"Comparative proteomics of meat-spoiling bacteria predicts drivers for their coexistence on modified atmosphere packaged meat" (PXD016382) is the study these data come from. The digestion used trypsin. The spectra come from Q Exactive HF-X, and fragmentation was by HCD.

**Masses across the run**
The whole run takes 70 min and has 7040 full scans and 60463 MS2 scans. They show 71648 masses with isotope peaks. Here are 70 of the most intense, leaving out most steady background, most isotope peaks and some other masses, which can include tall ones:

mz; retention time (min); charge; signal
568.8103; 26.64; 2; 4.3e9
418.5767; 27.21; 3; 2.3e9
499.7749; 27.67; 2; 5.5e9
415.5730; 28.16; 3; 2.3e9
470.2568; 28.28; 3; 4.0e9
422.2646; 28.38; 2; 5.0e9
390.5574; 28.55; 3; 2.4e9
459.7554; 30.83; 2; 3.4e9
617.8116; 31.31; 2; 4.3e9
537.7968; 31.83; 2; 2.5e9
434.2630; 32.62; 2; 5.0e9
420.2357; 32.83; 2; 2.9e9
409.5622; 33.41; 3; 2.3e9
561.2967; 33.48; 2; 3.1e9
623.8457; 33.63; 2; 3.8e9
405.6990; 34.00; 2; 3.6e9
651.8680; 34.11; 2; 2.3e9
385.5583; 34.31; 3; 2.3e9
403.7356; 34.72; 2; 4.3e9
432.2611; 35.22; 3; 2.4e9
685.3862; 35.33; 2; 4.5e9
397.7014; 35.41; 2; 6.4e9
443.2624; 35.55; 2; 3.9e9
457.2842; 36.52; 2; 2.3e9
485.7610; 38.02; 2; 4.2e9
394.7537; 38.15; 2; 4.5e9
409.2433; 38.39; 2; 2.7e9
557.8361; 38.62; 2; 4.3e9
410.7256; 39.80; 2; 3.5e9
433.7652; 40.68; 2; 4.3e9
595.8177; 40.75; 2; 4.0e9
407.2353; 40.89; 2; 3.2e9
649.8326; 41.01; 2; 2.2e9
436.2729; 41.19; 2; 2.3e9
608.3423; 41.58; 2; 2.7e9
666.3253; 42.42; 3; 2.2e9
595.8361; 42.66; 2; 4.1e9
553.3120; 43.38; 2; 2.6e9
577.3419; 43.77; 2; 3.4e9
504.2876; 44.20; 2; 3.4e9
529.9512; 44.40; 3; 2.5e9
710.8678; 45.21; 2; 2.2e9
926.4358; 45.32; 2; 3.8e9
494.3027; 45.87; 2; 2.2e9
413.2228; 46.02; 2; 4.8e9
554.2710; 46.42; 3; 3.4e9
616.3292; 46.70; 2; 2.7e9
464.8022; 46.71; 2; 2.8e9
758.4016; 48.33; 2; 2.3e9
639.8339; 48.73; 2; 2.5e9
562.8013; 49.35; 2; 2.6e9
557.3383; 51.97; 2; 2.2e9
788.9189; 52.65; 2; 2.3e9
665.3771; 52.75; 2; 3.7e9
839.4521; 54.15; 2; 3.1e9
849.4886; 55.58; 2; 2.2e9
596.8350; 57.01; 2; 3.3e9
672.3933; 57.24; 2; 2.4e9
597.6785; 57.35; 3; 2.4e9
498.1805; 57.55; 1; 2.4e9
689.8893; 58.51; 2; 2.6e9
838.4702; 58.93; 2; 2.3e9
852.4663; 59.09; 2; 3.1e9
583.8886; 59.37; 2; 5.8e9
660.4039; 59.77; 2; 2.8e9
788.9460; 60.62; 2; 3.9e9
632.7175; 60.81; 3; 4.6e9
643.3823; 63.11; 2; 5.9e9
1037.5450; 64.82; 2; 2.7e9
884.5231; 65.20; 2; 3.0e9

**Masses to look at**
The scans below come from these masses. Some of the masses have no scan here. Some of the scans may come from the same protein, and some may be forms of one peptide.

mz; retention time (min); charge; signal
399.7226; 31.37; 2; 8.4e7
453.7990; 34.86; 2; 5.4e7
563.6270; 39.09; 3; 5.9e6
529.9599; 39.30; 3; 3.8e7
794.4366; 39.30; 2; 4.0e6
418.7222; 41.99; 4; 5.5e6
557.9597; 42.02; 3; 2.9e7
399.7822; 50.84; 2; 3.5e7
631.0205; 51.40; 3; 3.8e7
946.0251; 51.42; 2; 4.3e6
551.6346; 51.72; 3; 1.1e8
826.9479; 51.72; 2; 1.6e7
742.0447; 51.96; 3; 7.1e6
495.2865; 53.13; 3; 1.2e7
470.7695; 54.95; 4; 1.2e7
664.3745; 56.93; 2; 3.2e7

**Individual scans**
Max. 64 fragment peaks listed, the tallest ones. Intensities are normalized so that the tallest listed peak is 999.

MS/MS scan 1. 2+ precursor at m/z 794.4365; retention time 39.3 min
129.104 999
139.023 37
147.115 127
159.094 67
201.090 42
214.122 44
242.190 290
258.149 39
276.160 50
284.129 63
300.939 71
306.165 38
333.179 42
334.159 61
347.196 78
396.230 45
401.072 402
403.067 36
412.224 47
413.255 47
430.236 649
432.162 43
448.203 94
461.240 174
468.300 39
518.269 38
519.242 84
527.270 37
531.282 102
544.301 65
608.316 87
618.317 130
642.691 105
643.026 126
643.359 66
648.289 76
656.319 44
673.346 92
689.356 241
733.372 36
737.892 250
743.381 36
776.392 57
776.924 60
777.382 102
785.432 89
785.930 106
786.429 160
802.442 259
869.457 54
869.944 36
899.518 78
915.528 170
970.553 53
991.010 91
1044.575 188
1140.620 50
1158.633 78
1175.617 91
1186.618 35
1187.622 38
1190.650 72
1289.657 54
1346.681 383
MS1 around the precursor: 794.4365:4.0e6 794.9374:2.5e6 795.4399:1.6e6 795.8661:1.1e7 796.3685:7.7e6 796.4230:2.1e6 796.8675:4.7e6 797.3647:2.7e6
Rank 1: LKGNMEIIASTPGEK 0.99
Source protein: Mannose-6-phosphate isomerase (manA, A0A1D2LZA3)
Fragment ions:
y1-H2O	129.104
y1	147.115
b2	242.190
y2-H2O	258.149
y2	276.160
internal PGE	284.129
y3	333.179
b4-NH3	396.230
y4-H2O	412.224
b4	413.255
y4	430.236
internal GNME	432.162
b5-NH3	527.270
y5	531.282
b5	544.301
y6	618.317
b6-NH3	656.319
b6	673.346
y7	689.356
y14++	737.892
p-H2O++	785.432
p-NH3++	785.930
b7	786.429
y8	802.442
b8	899.518
y9	915.528
b9	970.553
y10	1044.575
b11-H2O	1140.620
b11	1158.633
y11	1175.617
y12	1289.657
y13	1346.681

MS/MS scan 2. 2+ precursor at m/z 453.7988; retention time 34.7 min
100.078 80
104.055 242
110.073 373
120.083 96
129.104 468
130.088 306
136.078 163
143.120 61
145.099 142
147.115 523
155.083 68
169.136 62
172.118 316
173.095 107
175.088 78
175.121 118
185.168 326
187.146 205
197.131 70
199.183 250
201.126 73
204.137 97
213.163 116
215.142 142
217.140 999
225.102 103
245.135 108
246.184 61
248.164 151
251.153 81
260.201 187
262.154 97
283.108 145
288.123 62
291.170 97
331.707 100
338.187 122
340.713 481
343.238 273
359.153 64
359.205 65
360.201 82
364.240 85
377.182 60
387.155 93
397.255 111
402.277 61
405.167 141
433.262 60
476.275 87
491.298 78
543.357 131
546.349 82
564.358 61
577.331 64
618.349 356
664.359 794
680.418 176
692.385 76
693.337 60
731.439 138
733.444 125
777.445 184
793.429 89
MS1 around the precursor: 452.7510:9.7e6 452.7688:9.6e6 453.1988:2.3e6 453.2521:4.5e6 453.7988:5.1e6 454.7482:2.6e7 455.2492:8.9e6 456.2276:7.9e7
Rank 1: LLHSIPVK 0.99
Source protein: Mannose-6-phosphate isomerase (manA, A0A1D2LZA3)
Fragment ions:
imm. H	110.073
y1-H2O	129.104
y1-NH3	130.088
y1	147.115
a2	199.183
y2	246.184
y6-H2O++	331.707
internal LHS	338.187
y6++	340.713
y3	343.238
b3	364.240
y7++	397.255
b4-H2O	433.262
y5	543.357
b5-H2O	546.349
b5	564.358
y6	680.418

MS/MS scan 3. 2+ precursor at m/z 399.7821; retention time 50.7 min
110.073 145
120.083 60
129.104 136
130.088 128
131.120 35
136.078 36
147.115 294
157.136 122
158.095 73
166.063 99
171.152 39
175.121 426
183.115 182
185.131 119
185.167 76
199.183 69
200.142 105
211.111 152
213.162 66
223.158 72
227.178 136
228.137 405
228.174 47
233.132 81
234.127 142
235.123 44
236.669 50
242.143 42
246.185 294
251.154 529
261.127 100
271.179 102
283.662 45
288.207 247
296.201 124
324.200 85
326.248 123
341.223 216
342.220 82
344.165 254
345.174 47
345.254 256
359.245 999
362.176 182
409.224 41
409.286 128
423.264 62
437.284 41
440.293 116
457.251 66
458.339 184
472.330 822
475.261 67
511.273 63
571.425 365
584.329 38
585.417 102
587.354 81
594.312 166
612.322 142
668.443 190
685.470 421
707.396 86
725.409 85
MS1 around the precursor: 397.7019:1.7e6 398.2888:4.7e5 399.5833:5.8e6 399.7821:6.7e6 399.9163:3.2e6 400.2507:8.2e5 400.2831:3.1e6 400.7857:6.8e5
Rank 1: LNLLVVK 0.99
Source protein: PIN/TRAM domain-containing protein (BTBSAS_270005, A0A1D2JVE8)
Fragment ions:
y1-H2O	129.104
y1-NH3	130.088
y1	147.115
a2	200.142
b2-NH3	211.111
b2	228.137
y2-H2O	228.174
y2	246.185
b3-NH3	324.200
internal LLV	326.248
b3	341.223
y3	345.254
b4-NH3	437.284
internal NLLV	440.293
y4	458.339
y5	571.425
y6-NH3	668.443
y6	685.470
Looks chimeric with: LHPYTLLALR (3+, m/z 399.58): y1 175.121, b2 251.154, y2 288.207, y3 359.245, y4 472.330, b4 511.273, y5 585.417, b5 612.322, b6 725.409

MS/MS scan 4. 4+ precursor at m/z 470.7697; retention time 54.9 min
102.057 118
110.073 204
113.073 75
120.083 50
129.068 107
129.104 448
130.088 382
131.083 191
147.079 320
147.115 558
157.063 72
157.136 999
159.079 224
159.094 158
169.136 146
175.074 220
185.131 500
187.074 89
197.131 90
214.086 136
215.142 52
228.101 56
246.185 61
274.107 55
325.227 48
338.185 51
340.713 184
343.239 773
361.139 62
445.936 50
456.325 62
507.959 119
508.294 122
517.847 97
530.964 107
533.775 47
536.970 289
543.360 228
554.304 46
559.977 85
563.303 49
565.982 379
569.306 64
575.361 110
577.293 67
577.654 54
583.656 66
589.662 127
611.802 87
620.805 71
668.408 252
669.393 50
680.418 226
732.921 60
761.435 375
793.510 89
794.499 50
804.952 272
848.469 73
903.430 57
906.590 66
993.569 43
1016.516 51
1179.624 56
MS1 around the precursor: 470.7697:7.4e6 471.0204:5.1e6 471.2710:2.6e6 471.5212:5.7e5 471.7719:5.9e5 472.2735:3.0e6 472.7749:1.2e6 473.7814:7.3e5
Against scan 2, the neutral mass is about 973.47 Da heavier. Recurring here: that scan's y1, y2, y3, y5, y6 and y6++.
Rank 1: LASSGEWDKLLHSIPVK 0.99
Source protein: Mannose-6-phosphate isomerase (manA, A0A1D2LZA3)
Fragment ions:
imm. E	102.057
imm. H	110.073
y1-H2O	129.104
y1-NH3	130.088
internal AS-CO	131.083
internal SS-CO	147.079
y1	147.115
internal SS-H2O	157.063
a2	157.136
internal AS	159.079
imm. W	159.094
internal PV-CO	169.136
internal SS	175.074
b2	185.131
internal GE	187.074
internal PV	197.131
y2	246.185
internal SGE	274.107
y3-H2O	325.227
internal LHS	338.185
y6++	340.713
y3	343.239
internal SSGE	361.139
y11+++	445.936
y4	456.325
y13+++	507.959
y13+++ 13C	508.294
y9++	517.847
y14+++	536.970
y5	543.360
y15+++	565.982
y10++	575.361
y16+++	589.662
y11++	668.408
y6	680.418
y12++	732.921
y13++	761.435
y7	793.510
y14++	804.952
y15++	848.469
y8	906.590

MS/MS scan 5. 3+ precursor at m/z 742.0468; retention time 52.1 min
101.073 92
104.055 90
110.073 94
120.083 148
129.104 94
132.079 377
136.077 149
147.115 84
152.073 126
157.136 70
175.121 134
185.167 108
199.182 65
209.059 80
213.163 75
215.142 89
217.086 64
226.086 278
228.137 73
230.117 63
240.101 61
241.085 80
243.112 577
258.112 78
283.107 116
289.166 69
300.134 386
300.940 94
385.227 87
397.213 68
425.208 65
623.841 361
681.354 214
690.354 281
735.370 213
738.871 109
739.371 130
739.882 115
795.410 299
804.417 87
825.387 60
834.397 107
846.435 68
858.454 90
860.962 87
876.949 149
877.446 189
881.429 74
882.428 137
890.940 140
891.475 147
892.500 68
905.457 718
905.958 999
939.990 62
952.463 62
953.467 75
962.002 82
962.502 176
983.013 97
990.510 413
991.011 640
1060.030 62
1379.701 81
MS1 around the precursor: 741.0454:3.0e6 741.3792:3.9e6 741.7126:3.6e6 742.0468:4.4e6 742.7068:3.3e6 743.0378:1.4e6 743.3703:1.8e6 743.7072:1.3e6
Rank 1: NQGIGYLDDGTMIVVEEGRR at M+2 0.90
Source protein: PIN/TRAM domain-containing protein (BTBSAS_270005, A0A1D2JVE8)
Fragment ions:
imm. Q	101.073
imm. M	104.055
imm. Y	136.077
y1	175.121
internal IV-CO	185.167
internal IV	213.163
b2-NH3	226.086
internal GIG	228.137
b2	243.112
b3-NH3	283.107
b3	300.134
y11++	623.841
y12++	681.354
p-H2O+++	735.370
y13++	738.871
y13++ 13C	739.371
y14++	795.410
y15++	876.949
y15++ 13C	877.446
y16++	905.457
y16++ 13C	905.958
y17++	962.002
y17++ 13C	962.502
y18++	990.510
y18++ 13C	991.011

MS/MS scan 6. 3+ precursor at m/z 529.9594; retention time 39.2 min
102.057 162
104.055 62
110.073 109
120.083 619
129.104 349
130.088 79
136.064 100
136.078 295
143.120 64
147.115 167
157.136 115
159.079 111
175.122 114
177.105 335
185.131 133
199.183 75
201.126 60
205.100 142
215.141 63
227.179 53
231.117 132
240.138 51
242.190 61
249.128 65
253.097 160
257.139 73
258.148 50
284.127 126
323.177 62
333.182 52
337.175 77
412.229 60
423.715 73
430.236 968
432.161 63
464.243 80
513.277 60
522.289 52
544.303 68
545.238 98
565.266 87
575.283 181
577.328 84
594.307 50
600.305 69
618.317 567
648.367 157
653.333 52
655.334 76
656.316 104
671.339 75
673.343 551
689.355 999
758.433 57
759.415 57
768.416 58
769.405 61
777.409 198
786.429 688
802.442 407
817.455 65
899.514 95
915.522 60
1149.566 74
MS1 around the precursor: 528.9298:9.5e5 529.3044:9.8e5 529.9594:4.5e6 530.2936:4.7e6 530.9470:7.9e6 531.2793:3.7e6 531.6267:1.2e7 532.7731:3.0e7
Same neutral mass as scan 1, in a different charge state and at about the same time. The peaks in common include scan 1's b8, y1, y3, y4, y6, y7, y8 and y9.
Rank 1: LKGNMEIIASTPGEK 0.99
Source protein: Mannose-6-phosphate isomerase (manA, A0A1D2LZA3)
Fragment ions:
imm. E	102.057
imm. M	104.055
y1-H2O	129.104
y1-NH3	130.088
y1	147.115
internal IA-CO	157.136
internal AS	159.079
internal IA	185.131
internal II-CO	199.183
internal II	227.179
b2	242.190
y5-H2O++	257.139
y2-H2O	258.148
internal PGE	284.127
y3	333.182
b6++	337.175
y4-H2O	412.229
y4	430.236
internal GNME	432.161
y5-H2O	513.277
b5	544.303
y6-H2O	600.305
y6	618.317
b6-H2O	655.334
b6-NH3	656.316
y7-H2O	671.339
b6	673.343
y7	689.355
a7	758.433
b7-H2O	768.416
b7-NH3	769.405
b7	786.429
y8	802.442
b8	899.514
y9	915.522

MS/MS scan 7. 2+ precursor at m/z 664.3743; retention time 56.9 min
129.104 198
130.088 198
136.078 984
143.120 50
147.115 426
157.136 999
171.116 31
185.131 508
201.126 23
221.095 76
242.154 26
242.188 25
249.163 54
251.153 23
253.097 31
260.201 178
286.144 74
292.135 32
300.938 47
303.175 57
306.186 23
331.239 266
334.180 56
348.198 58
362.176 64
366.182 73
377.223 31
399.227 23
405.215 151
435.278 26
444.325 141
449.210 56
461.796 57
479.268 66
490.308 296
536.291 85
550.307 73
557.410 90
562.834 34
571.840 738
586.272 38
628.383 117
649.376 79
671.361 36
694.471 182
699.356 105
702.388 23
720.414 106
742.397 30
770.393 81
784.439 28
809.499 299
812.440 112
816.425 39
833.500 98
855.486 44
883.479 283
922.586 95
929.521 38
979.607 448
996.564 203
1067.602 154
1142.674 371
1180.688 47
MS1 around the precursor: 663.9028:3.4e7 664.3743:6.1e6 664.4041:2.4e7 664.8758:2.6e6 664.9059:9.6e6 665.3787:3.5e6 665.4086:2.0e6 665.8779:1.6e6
Rank 1: GLDILNALQNEK 0.90
Source protein: PIN/TRAM domain-containing protein (BTBSAS_270005, A0A1D2JVE8)
Fragment ions:
y1-H2O	129.104
y1-NH3	130.088
a2	143.120
y1	147.115
b2	171.116
b3	286.144
b4	399.227
y6	702.388
y7	816.425
y8	929.521

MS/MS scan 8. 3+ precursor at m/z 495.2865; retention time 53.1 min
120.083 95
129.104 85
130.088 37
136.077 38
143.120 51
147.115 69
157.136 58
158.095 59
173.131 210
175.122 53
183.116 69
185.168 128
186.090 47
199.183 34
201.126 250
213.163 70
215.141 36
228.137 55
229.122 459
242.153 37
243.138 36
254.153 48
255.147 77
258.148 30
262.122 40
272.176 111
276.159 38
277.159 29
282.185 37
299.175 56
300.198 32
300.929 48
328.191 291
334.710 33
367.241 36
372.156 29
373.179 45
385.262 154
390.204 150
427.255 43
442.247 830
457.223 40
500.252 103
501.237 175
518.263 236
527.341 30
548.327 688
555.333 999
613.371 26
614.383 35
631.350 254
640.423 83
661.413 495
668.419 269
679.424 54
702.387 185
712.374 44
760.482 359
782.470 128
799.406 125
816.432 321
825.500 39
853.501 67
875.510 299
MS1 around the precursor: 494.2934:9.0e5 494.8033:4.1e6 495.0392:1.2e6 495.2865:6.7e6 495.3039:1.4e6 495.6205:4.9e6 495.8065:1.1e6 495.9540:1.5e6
Compared with scan 7, this peptide measures about 156.10 Da heavier. Shared peaks include that scan's y1, y6 and y7. Moved by the same mass: that scan's b3 to 442.247 (b4 here), b4 to 555.333 (b5 here).
Rank 1: RGLDILNALQNEK 0.99
Source protein: PIN/TRAM domain-containing protein (BTBSAS_270005, A0A1D2JVE8)
Fragment ions:
y1-H2O	129.104
y1-NH3	130.088
y1	147.115
internal NA-CO	158.095
internal NA	186.090
internal LD-CO	201.126
internal LN	228.137
internal LD	229.122
internal LQ	242.153
y2-H2O	258.148
y2	276.159
internal LNA	299.175
b6++	334.710
internal QNE	372.156
y3-NH3	373.179
y3	390.204
b8++	427.255
b4	442.247
y4-H2O	500.252
y4-NH3	501.237
y4	518.263
a5	527.341
b5	555.333
y5	631.350
a6	640.423
b6	668.419
y6	702.387
y7-NH3	799.406
y7	816.432
a8	825.500
b8	853.501

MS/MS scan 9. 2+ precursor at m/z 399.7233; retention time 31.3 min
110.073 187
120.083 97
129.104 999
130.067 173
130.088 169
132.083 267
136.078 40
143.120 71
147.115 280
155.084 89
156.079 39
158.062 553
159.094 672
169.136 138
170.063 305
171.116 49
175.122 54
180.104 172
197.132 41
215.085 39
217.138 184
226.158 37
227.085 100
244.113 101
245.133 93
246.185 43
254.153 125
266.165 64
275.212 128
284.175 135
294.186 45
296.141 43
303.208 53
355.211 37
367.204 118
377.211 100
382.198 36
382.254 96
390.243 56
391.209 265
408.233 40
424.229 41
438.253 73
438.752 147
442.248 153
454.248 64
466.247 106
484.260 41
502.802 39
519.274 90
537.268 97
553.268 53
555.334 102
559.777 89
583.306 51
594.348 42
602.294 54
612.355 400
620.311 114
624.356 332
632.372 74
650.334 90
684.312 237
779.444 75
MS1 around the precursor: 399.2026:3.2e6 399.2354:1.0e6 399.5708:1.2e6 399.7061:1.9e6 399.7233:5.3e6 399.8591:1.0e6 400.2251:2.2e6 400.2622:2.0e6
Rank 1: WGISAHK 0.99
Source protein: Mannose-6-phosphate isomerase (manA, A0A1D2LZA3)
Fragment ions:
imm. H	110.073
y1-H2O	129.104
y1-NH3	130.088
y1	147.115
imm. W	159.094
b2	244.113
y2-H2O	266.165
y2	284.175
internal SAH	296.141
y3	355.211
p-NH3++	391.209
y4	442.248
y5	555.334
y6-H2O	594.348
y6	612.355

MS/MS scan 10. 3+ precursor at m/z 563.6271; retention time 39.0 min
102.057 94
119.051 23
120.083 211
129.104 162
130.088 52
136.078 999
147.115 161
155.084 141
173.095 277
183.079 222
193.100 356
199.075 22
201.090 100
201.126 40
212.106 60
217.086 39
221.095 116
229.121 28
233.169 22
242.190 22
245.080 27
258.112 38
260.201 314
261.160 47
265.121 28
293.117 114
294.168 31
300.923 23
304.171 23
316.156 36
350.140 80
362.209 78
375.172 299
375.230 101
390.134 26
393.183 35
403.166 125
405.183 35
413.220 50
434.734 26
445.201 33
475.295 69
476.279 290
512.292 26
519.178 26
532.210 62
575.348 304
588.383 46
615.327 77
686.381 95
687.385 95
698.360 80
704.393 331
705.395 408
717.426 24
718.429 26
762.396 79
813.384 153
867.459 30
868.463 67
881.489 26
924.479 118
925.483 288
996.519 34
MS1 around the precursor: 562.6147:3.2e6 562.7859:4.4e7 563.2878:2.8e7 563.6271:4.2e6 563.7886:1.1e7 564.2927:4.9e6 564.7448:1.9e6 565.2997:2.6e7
Rank 1: M(+15.99)KEPIFLDGEVHEK at M+1 0.90
Source protein: Mannose-6-phosphate isomerase (manA, A0A1D2LZA3)
Fragment ions:
imm. E	102.057
imm. F	120.083
y1-H2O	129.104
y1-NH3	130.088
y1	147.115
b3	405.183
y3	413.220
y4	512.292
b5	615.327
y6	698.360
b6	762.396
y7	813.384

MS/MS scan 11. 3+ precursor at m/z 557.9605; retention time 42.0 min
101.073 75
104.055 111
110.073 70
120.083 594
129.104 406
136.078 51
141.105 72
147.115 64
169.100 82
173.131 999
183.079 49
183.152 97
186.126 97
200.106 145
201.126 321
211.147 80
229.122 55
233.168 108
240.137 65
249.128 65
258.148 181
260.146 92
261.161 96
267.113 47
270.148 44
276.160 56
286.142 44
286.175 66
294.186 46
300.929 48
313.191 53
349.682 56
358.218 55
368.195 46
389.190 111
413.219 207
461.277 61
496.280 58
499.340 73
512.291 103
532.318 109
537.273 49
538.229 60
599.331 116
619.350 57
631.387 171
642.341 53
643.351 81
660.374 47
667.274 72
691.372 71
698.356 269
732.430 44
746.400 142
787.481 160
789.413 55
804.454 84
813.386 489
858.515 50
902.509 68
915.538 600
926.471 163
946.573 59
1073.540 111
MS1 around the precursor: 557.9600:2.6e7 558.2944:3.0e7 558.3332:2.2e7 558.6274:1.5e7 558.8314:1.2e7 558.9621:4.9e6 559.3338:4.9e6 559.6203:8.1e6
Rank 1: MKEPIFLDGEVHEK 0.99
Source protein: Mannose-6-phosphate isomerase (manA, A0A1D2LZA3)
Fragment ions:
imm. M	104.055
imm. H	110.073
imm. F	120.083
y1-H2O	129.104
y1	147.115
y2-H2O	258.148
b2	260.146
y2	276.160
internal LDG	286.142
y6++	349.682
internal PIF	358.218
b3	389.190
y3	413.219
y4	512.291
y9++	537.273
b5	599.331
y11++	642.341
internal PIFLDG	643.351
y6	698.356
b6	746.400
y7	813.386
y8	926.471
y9	1073.540

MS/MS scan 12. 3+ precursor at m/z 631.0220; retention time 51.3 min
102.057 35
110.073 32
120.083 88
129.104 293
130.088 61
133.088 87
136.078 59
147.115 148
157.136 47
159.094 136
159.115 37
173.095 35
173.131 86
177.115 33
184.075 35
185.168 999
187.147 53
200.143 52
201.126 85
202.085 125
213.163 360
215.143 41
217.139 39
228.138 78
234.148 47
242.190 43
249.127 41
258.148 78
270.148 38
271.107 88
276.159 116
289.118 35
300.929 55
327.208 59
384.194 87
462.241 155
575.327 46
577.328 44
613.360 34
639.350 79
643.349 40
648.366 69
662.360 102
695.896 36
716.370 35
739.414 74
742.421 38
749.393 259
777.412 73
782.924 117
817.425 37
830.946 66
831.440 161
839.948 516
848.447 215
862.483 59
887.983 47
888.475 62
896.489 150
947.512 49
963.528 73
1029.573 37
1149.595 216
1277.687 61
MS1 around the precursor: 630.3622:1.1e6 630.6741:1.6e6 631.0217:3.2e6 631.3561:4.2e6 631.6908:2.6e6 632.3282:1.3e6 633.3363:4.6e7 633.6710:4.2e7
Rank 1: VLNSSLKGETLSSLWEK 0.99
Source protein: Mannose-6-phosphate isomerase (manA, A0A1D2LZA3)
Fragment ions:
imm. E	102.057
y1-H2O	129.104
y1-NH3	130.088
y1	147.115
imm. W	159.094
internal SL-CO	173.131
internal NS-H2O	184.075
a2	185.168
internal TL-CO	187.147
internal LN-CO	200.143
internal SL	201.126
internal NS	202.085
b2	213.163
internal TL	215.143
internal LN	228.138
internal LK	242.190
y2-H2O	258.148
internal NSS-H2O	271.107
y2	276.159
internal NSS	289.118
b3	327.208
y3	462.241
y4	575.327
y11++	639.350
y5	662.360
y12++	695.896
y13++	739.414
y6	749.393
y14++	782.924
y15-H2O++	830.946
y15-NH3++	831.440
y15++	839.948
y7	862.483
y16-NH3++	887.983
y16++	896.489
y8	963.528
b10	1029.573
y10	1149.595
y11	1277.687

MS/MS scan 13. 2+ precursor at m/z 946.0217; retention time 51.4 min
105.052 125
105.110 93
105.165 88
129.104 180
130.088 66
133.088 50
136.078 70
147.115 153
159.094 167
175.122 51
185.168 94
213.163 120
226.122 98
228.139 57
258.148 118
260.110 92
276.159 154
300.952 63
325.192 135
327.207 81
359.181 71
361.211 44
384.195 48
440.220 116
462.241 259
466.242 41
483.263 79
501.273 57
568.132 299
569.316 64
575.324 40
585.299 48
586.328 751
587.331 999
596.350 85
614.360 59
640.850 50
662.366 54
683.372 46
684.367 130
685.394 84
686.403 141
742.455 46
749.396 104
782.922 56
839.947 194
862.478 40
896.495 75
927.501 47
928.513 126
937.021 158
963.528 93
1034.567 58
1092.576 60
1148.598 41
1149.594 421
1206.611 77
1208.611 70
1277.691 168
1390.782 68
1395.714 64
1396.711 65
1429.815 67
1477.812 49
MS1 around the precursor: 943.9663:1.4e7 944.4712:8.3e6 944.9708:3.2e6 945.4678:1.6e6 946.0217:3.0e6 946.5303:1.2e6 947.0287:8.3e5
The same neutral mass as scan 12, at another charge and at about the same time. The peaks in common include that scan's y6, y7, y8, y10, y11, y14++, y15++ and y16++.
Rank 1: VLNSSLKGETLSSLWEK 0.90
Source protein: Mannose-6-phosphate isomerase (manA, A0A1D2LZA3)
Fragment ions:
y1-H2O	129.104
y1-NH3	130.088
y1	147.115
imm. W	159.094
a2	185.168
b2	213.163
internal LN	228.139
y2-H2O	258.148
y2	276.159
b3	327.207
y3	462.241
b5-H2O	483.263
b5	501.273
y4	575.324
b6-H2O	596.350
b6	614.360
y5	662.366
b7	742.455
y6	749.396
y14++	782.922
y15++	839.947
y7	862.478
y16++	896.495
b9	928.513
p-H2O++	937.021
y8	963.528
y9	1092.576
y10	1149.594
y11	1277.691
y12	1390.782
b14	1429.815
y13	1477.812

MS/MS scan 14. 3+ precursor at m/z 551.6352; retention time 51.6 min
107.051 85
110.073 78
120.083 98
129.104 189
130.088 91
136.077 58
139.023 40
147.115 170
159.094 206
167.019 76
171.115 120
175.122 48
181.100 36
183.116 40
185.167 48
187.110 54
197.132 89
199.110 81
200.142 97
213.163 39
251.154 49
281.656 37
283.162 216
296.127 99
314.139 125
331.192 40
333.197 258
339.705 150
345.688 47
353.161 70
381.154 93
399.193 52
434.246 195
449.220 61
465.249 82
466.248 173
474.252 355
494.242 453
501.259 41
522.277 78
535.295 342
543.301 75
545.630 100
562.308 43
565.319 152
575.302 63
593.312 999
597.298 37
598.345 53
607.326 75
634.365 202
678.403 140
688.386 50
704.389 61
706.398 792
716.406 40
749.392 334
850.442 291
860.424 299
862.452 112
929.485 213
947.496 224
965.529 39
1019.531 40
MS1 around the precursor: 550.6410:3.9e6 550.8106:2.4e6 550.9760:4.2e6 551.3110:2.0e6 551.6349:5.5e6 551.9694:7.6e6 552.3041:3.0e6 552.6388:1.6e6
Rank 1: AGDHLVLPTDVTTWK 0.99
Source protein: Mannose-6-phosphate isomerase (manA, A0A1D2LZA3)
Fragment ions:
imm. H	110.073
y1-H2O	129.104
y1-NH3	130.088
y1	147.115
imm. W	159.094
internal PT-CO	171.115
internal PT-H2O	181.100
internal LV-CO	185.167
internal PT	199.110
internal LV	213.163
internal HL	251.154
internal PTD-H2O	296.127
internal PTD	314.139
y2	333.197
a4	353.161
b4	381.154
y3	434.246
y8-H2O++	465.249
a5	466.248
y8++	474.252
b5	494.242
b10-H2O++	501.259
y9-NH3++	522.277
y4	535.295
p-H2O+++	545.630
a6	565.319
b6-H2O	575.302
b6	593.312
y5	634.365
a7	678.403
b7-H2O	688.386
b7	706.398
y6	749.392
y7	850.442
y8-H2O	929.485
y8	947.496
b10	1019.531

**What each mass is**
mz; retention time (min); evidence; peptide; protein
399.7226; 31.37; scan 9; WGISAHK; manA
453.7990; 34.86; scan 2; LLHSIPVK; manA
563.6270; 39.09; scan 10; M(+15.99)KEPIFLDGEVHEK at M+1; manA
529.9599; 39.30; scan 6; LKGNMEIIASTPGEK; manA
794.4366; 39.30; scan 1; LKGNMEIIASTPGEK; manA
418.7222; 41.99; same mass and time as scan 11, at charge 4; MKEPIFLDGEVHEK; manA
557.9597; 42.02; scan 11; MKEPIFLDGEVHEK; manA
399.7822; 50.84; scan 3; LNLLVVK; PIN/TRAM domain-containing protein (A0A1D2JVE8)
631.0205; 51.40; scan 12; VLNSSLKGETLSSLWEK; manA
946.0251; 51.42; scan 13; VLNSSLKGETLSSLWEK; manA
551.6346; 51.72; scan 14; AGDHLVLPTDVTTWK; manA
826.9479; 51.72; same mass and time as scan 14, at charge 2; AGDHLVLPTDVTTWK; manA
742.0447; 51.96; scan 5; NQGIGYLDDGTMIVVEEGRR at M+2; PIN/TRAM domain-containing protein (A0A1D2JVE8)
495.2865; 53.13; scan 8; RGLDILNALQNEK; PIN/TRAM domain-containing protein (A0A1D2JVE8)
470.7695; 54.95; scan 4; LASSGEWDKLLHSIPVK; manA
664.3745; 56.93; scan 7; GLDILNALQNEK; PIN/TRAM domain-containing protein (A0A1D2JVE8)

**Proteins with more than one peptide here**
- Scans 1, 2, 4, 6, 9, 10, 11, 12, 13 and 14: 7 peptides of Mannose-6-phosphate isomerase (manA, A0A1D2LZA3). These scans cover residues 1-14, 38-44, 50-66, 142-158 and 289-318 of its 320 residues.
- Scans 3, 5, 7 and 8: 4 peptides of PIN/TRAM domain-containing protein (BTBSAS_270005, A0A1D2JVE8). These scans cover residues 219-231, 301-307 and 313-332 of its 360 residues.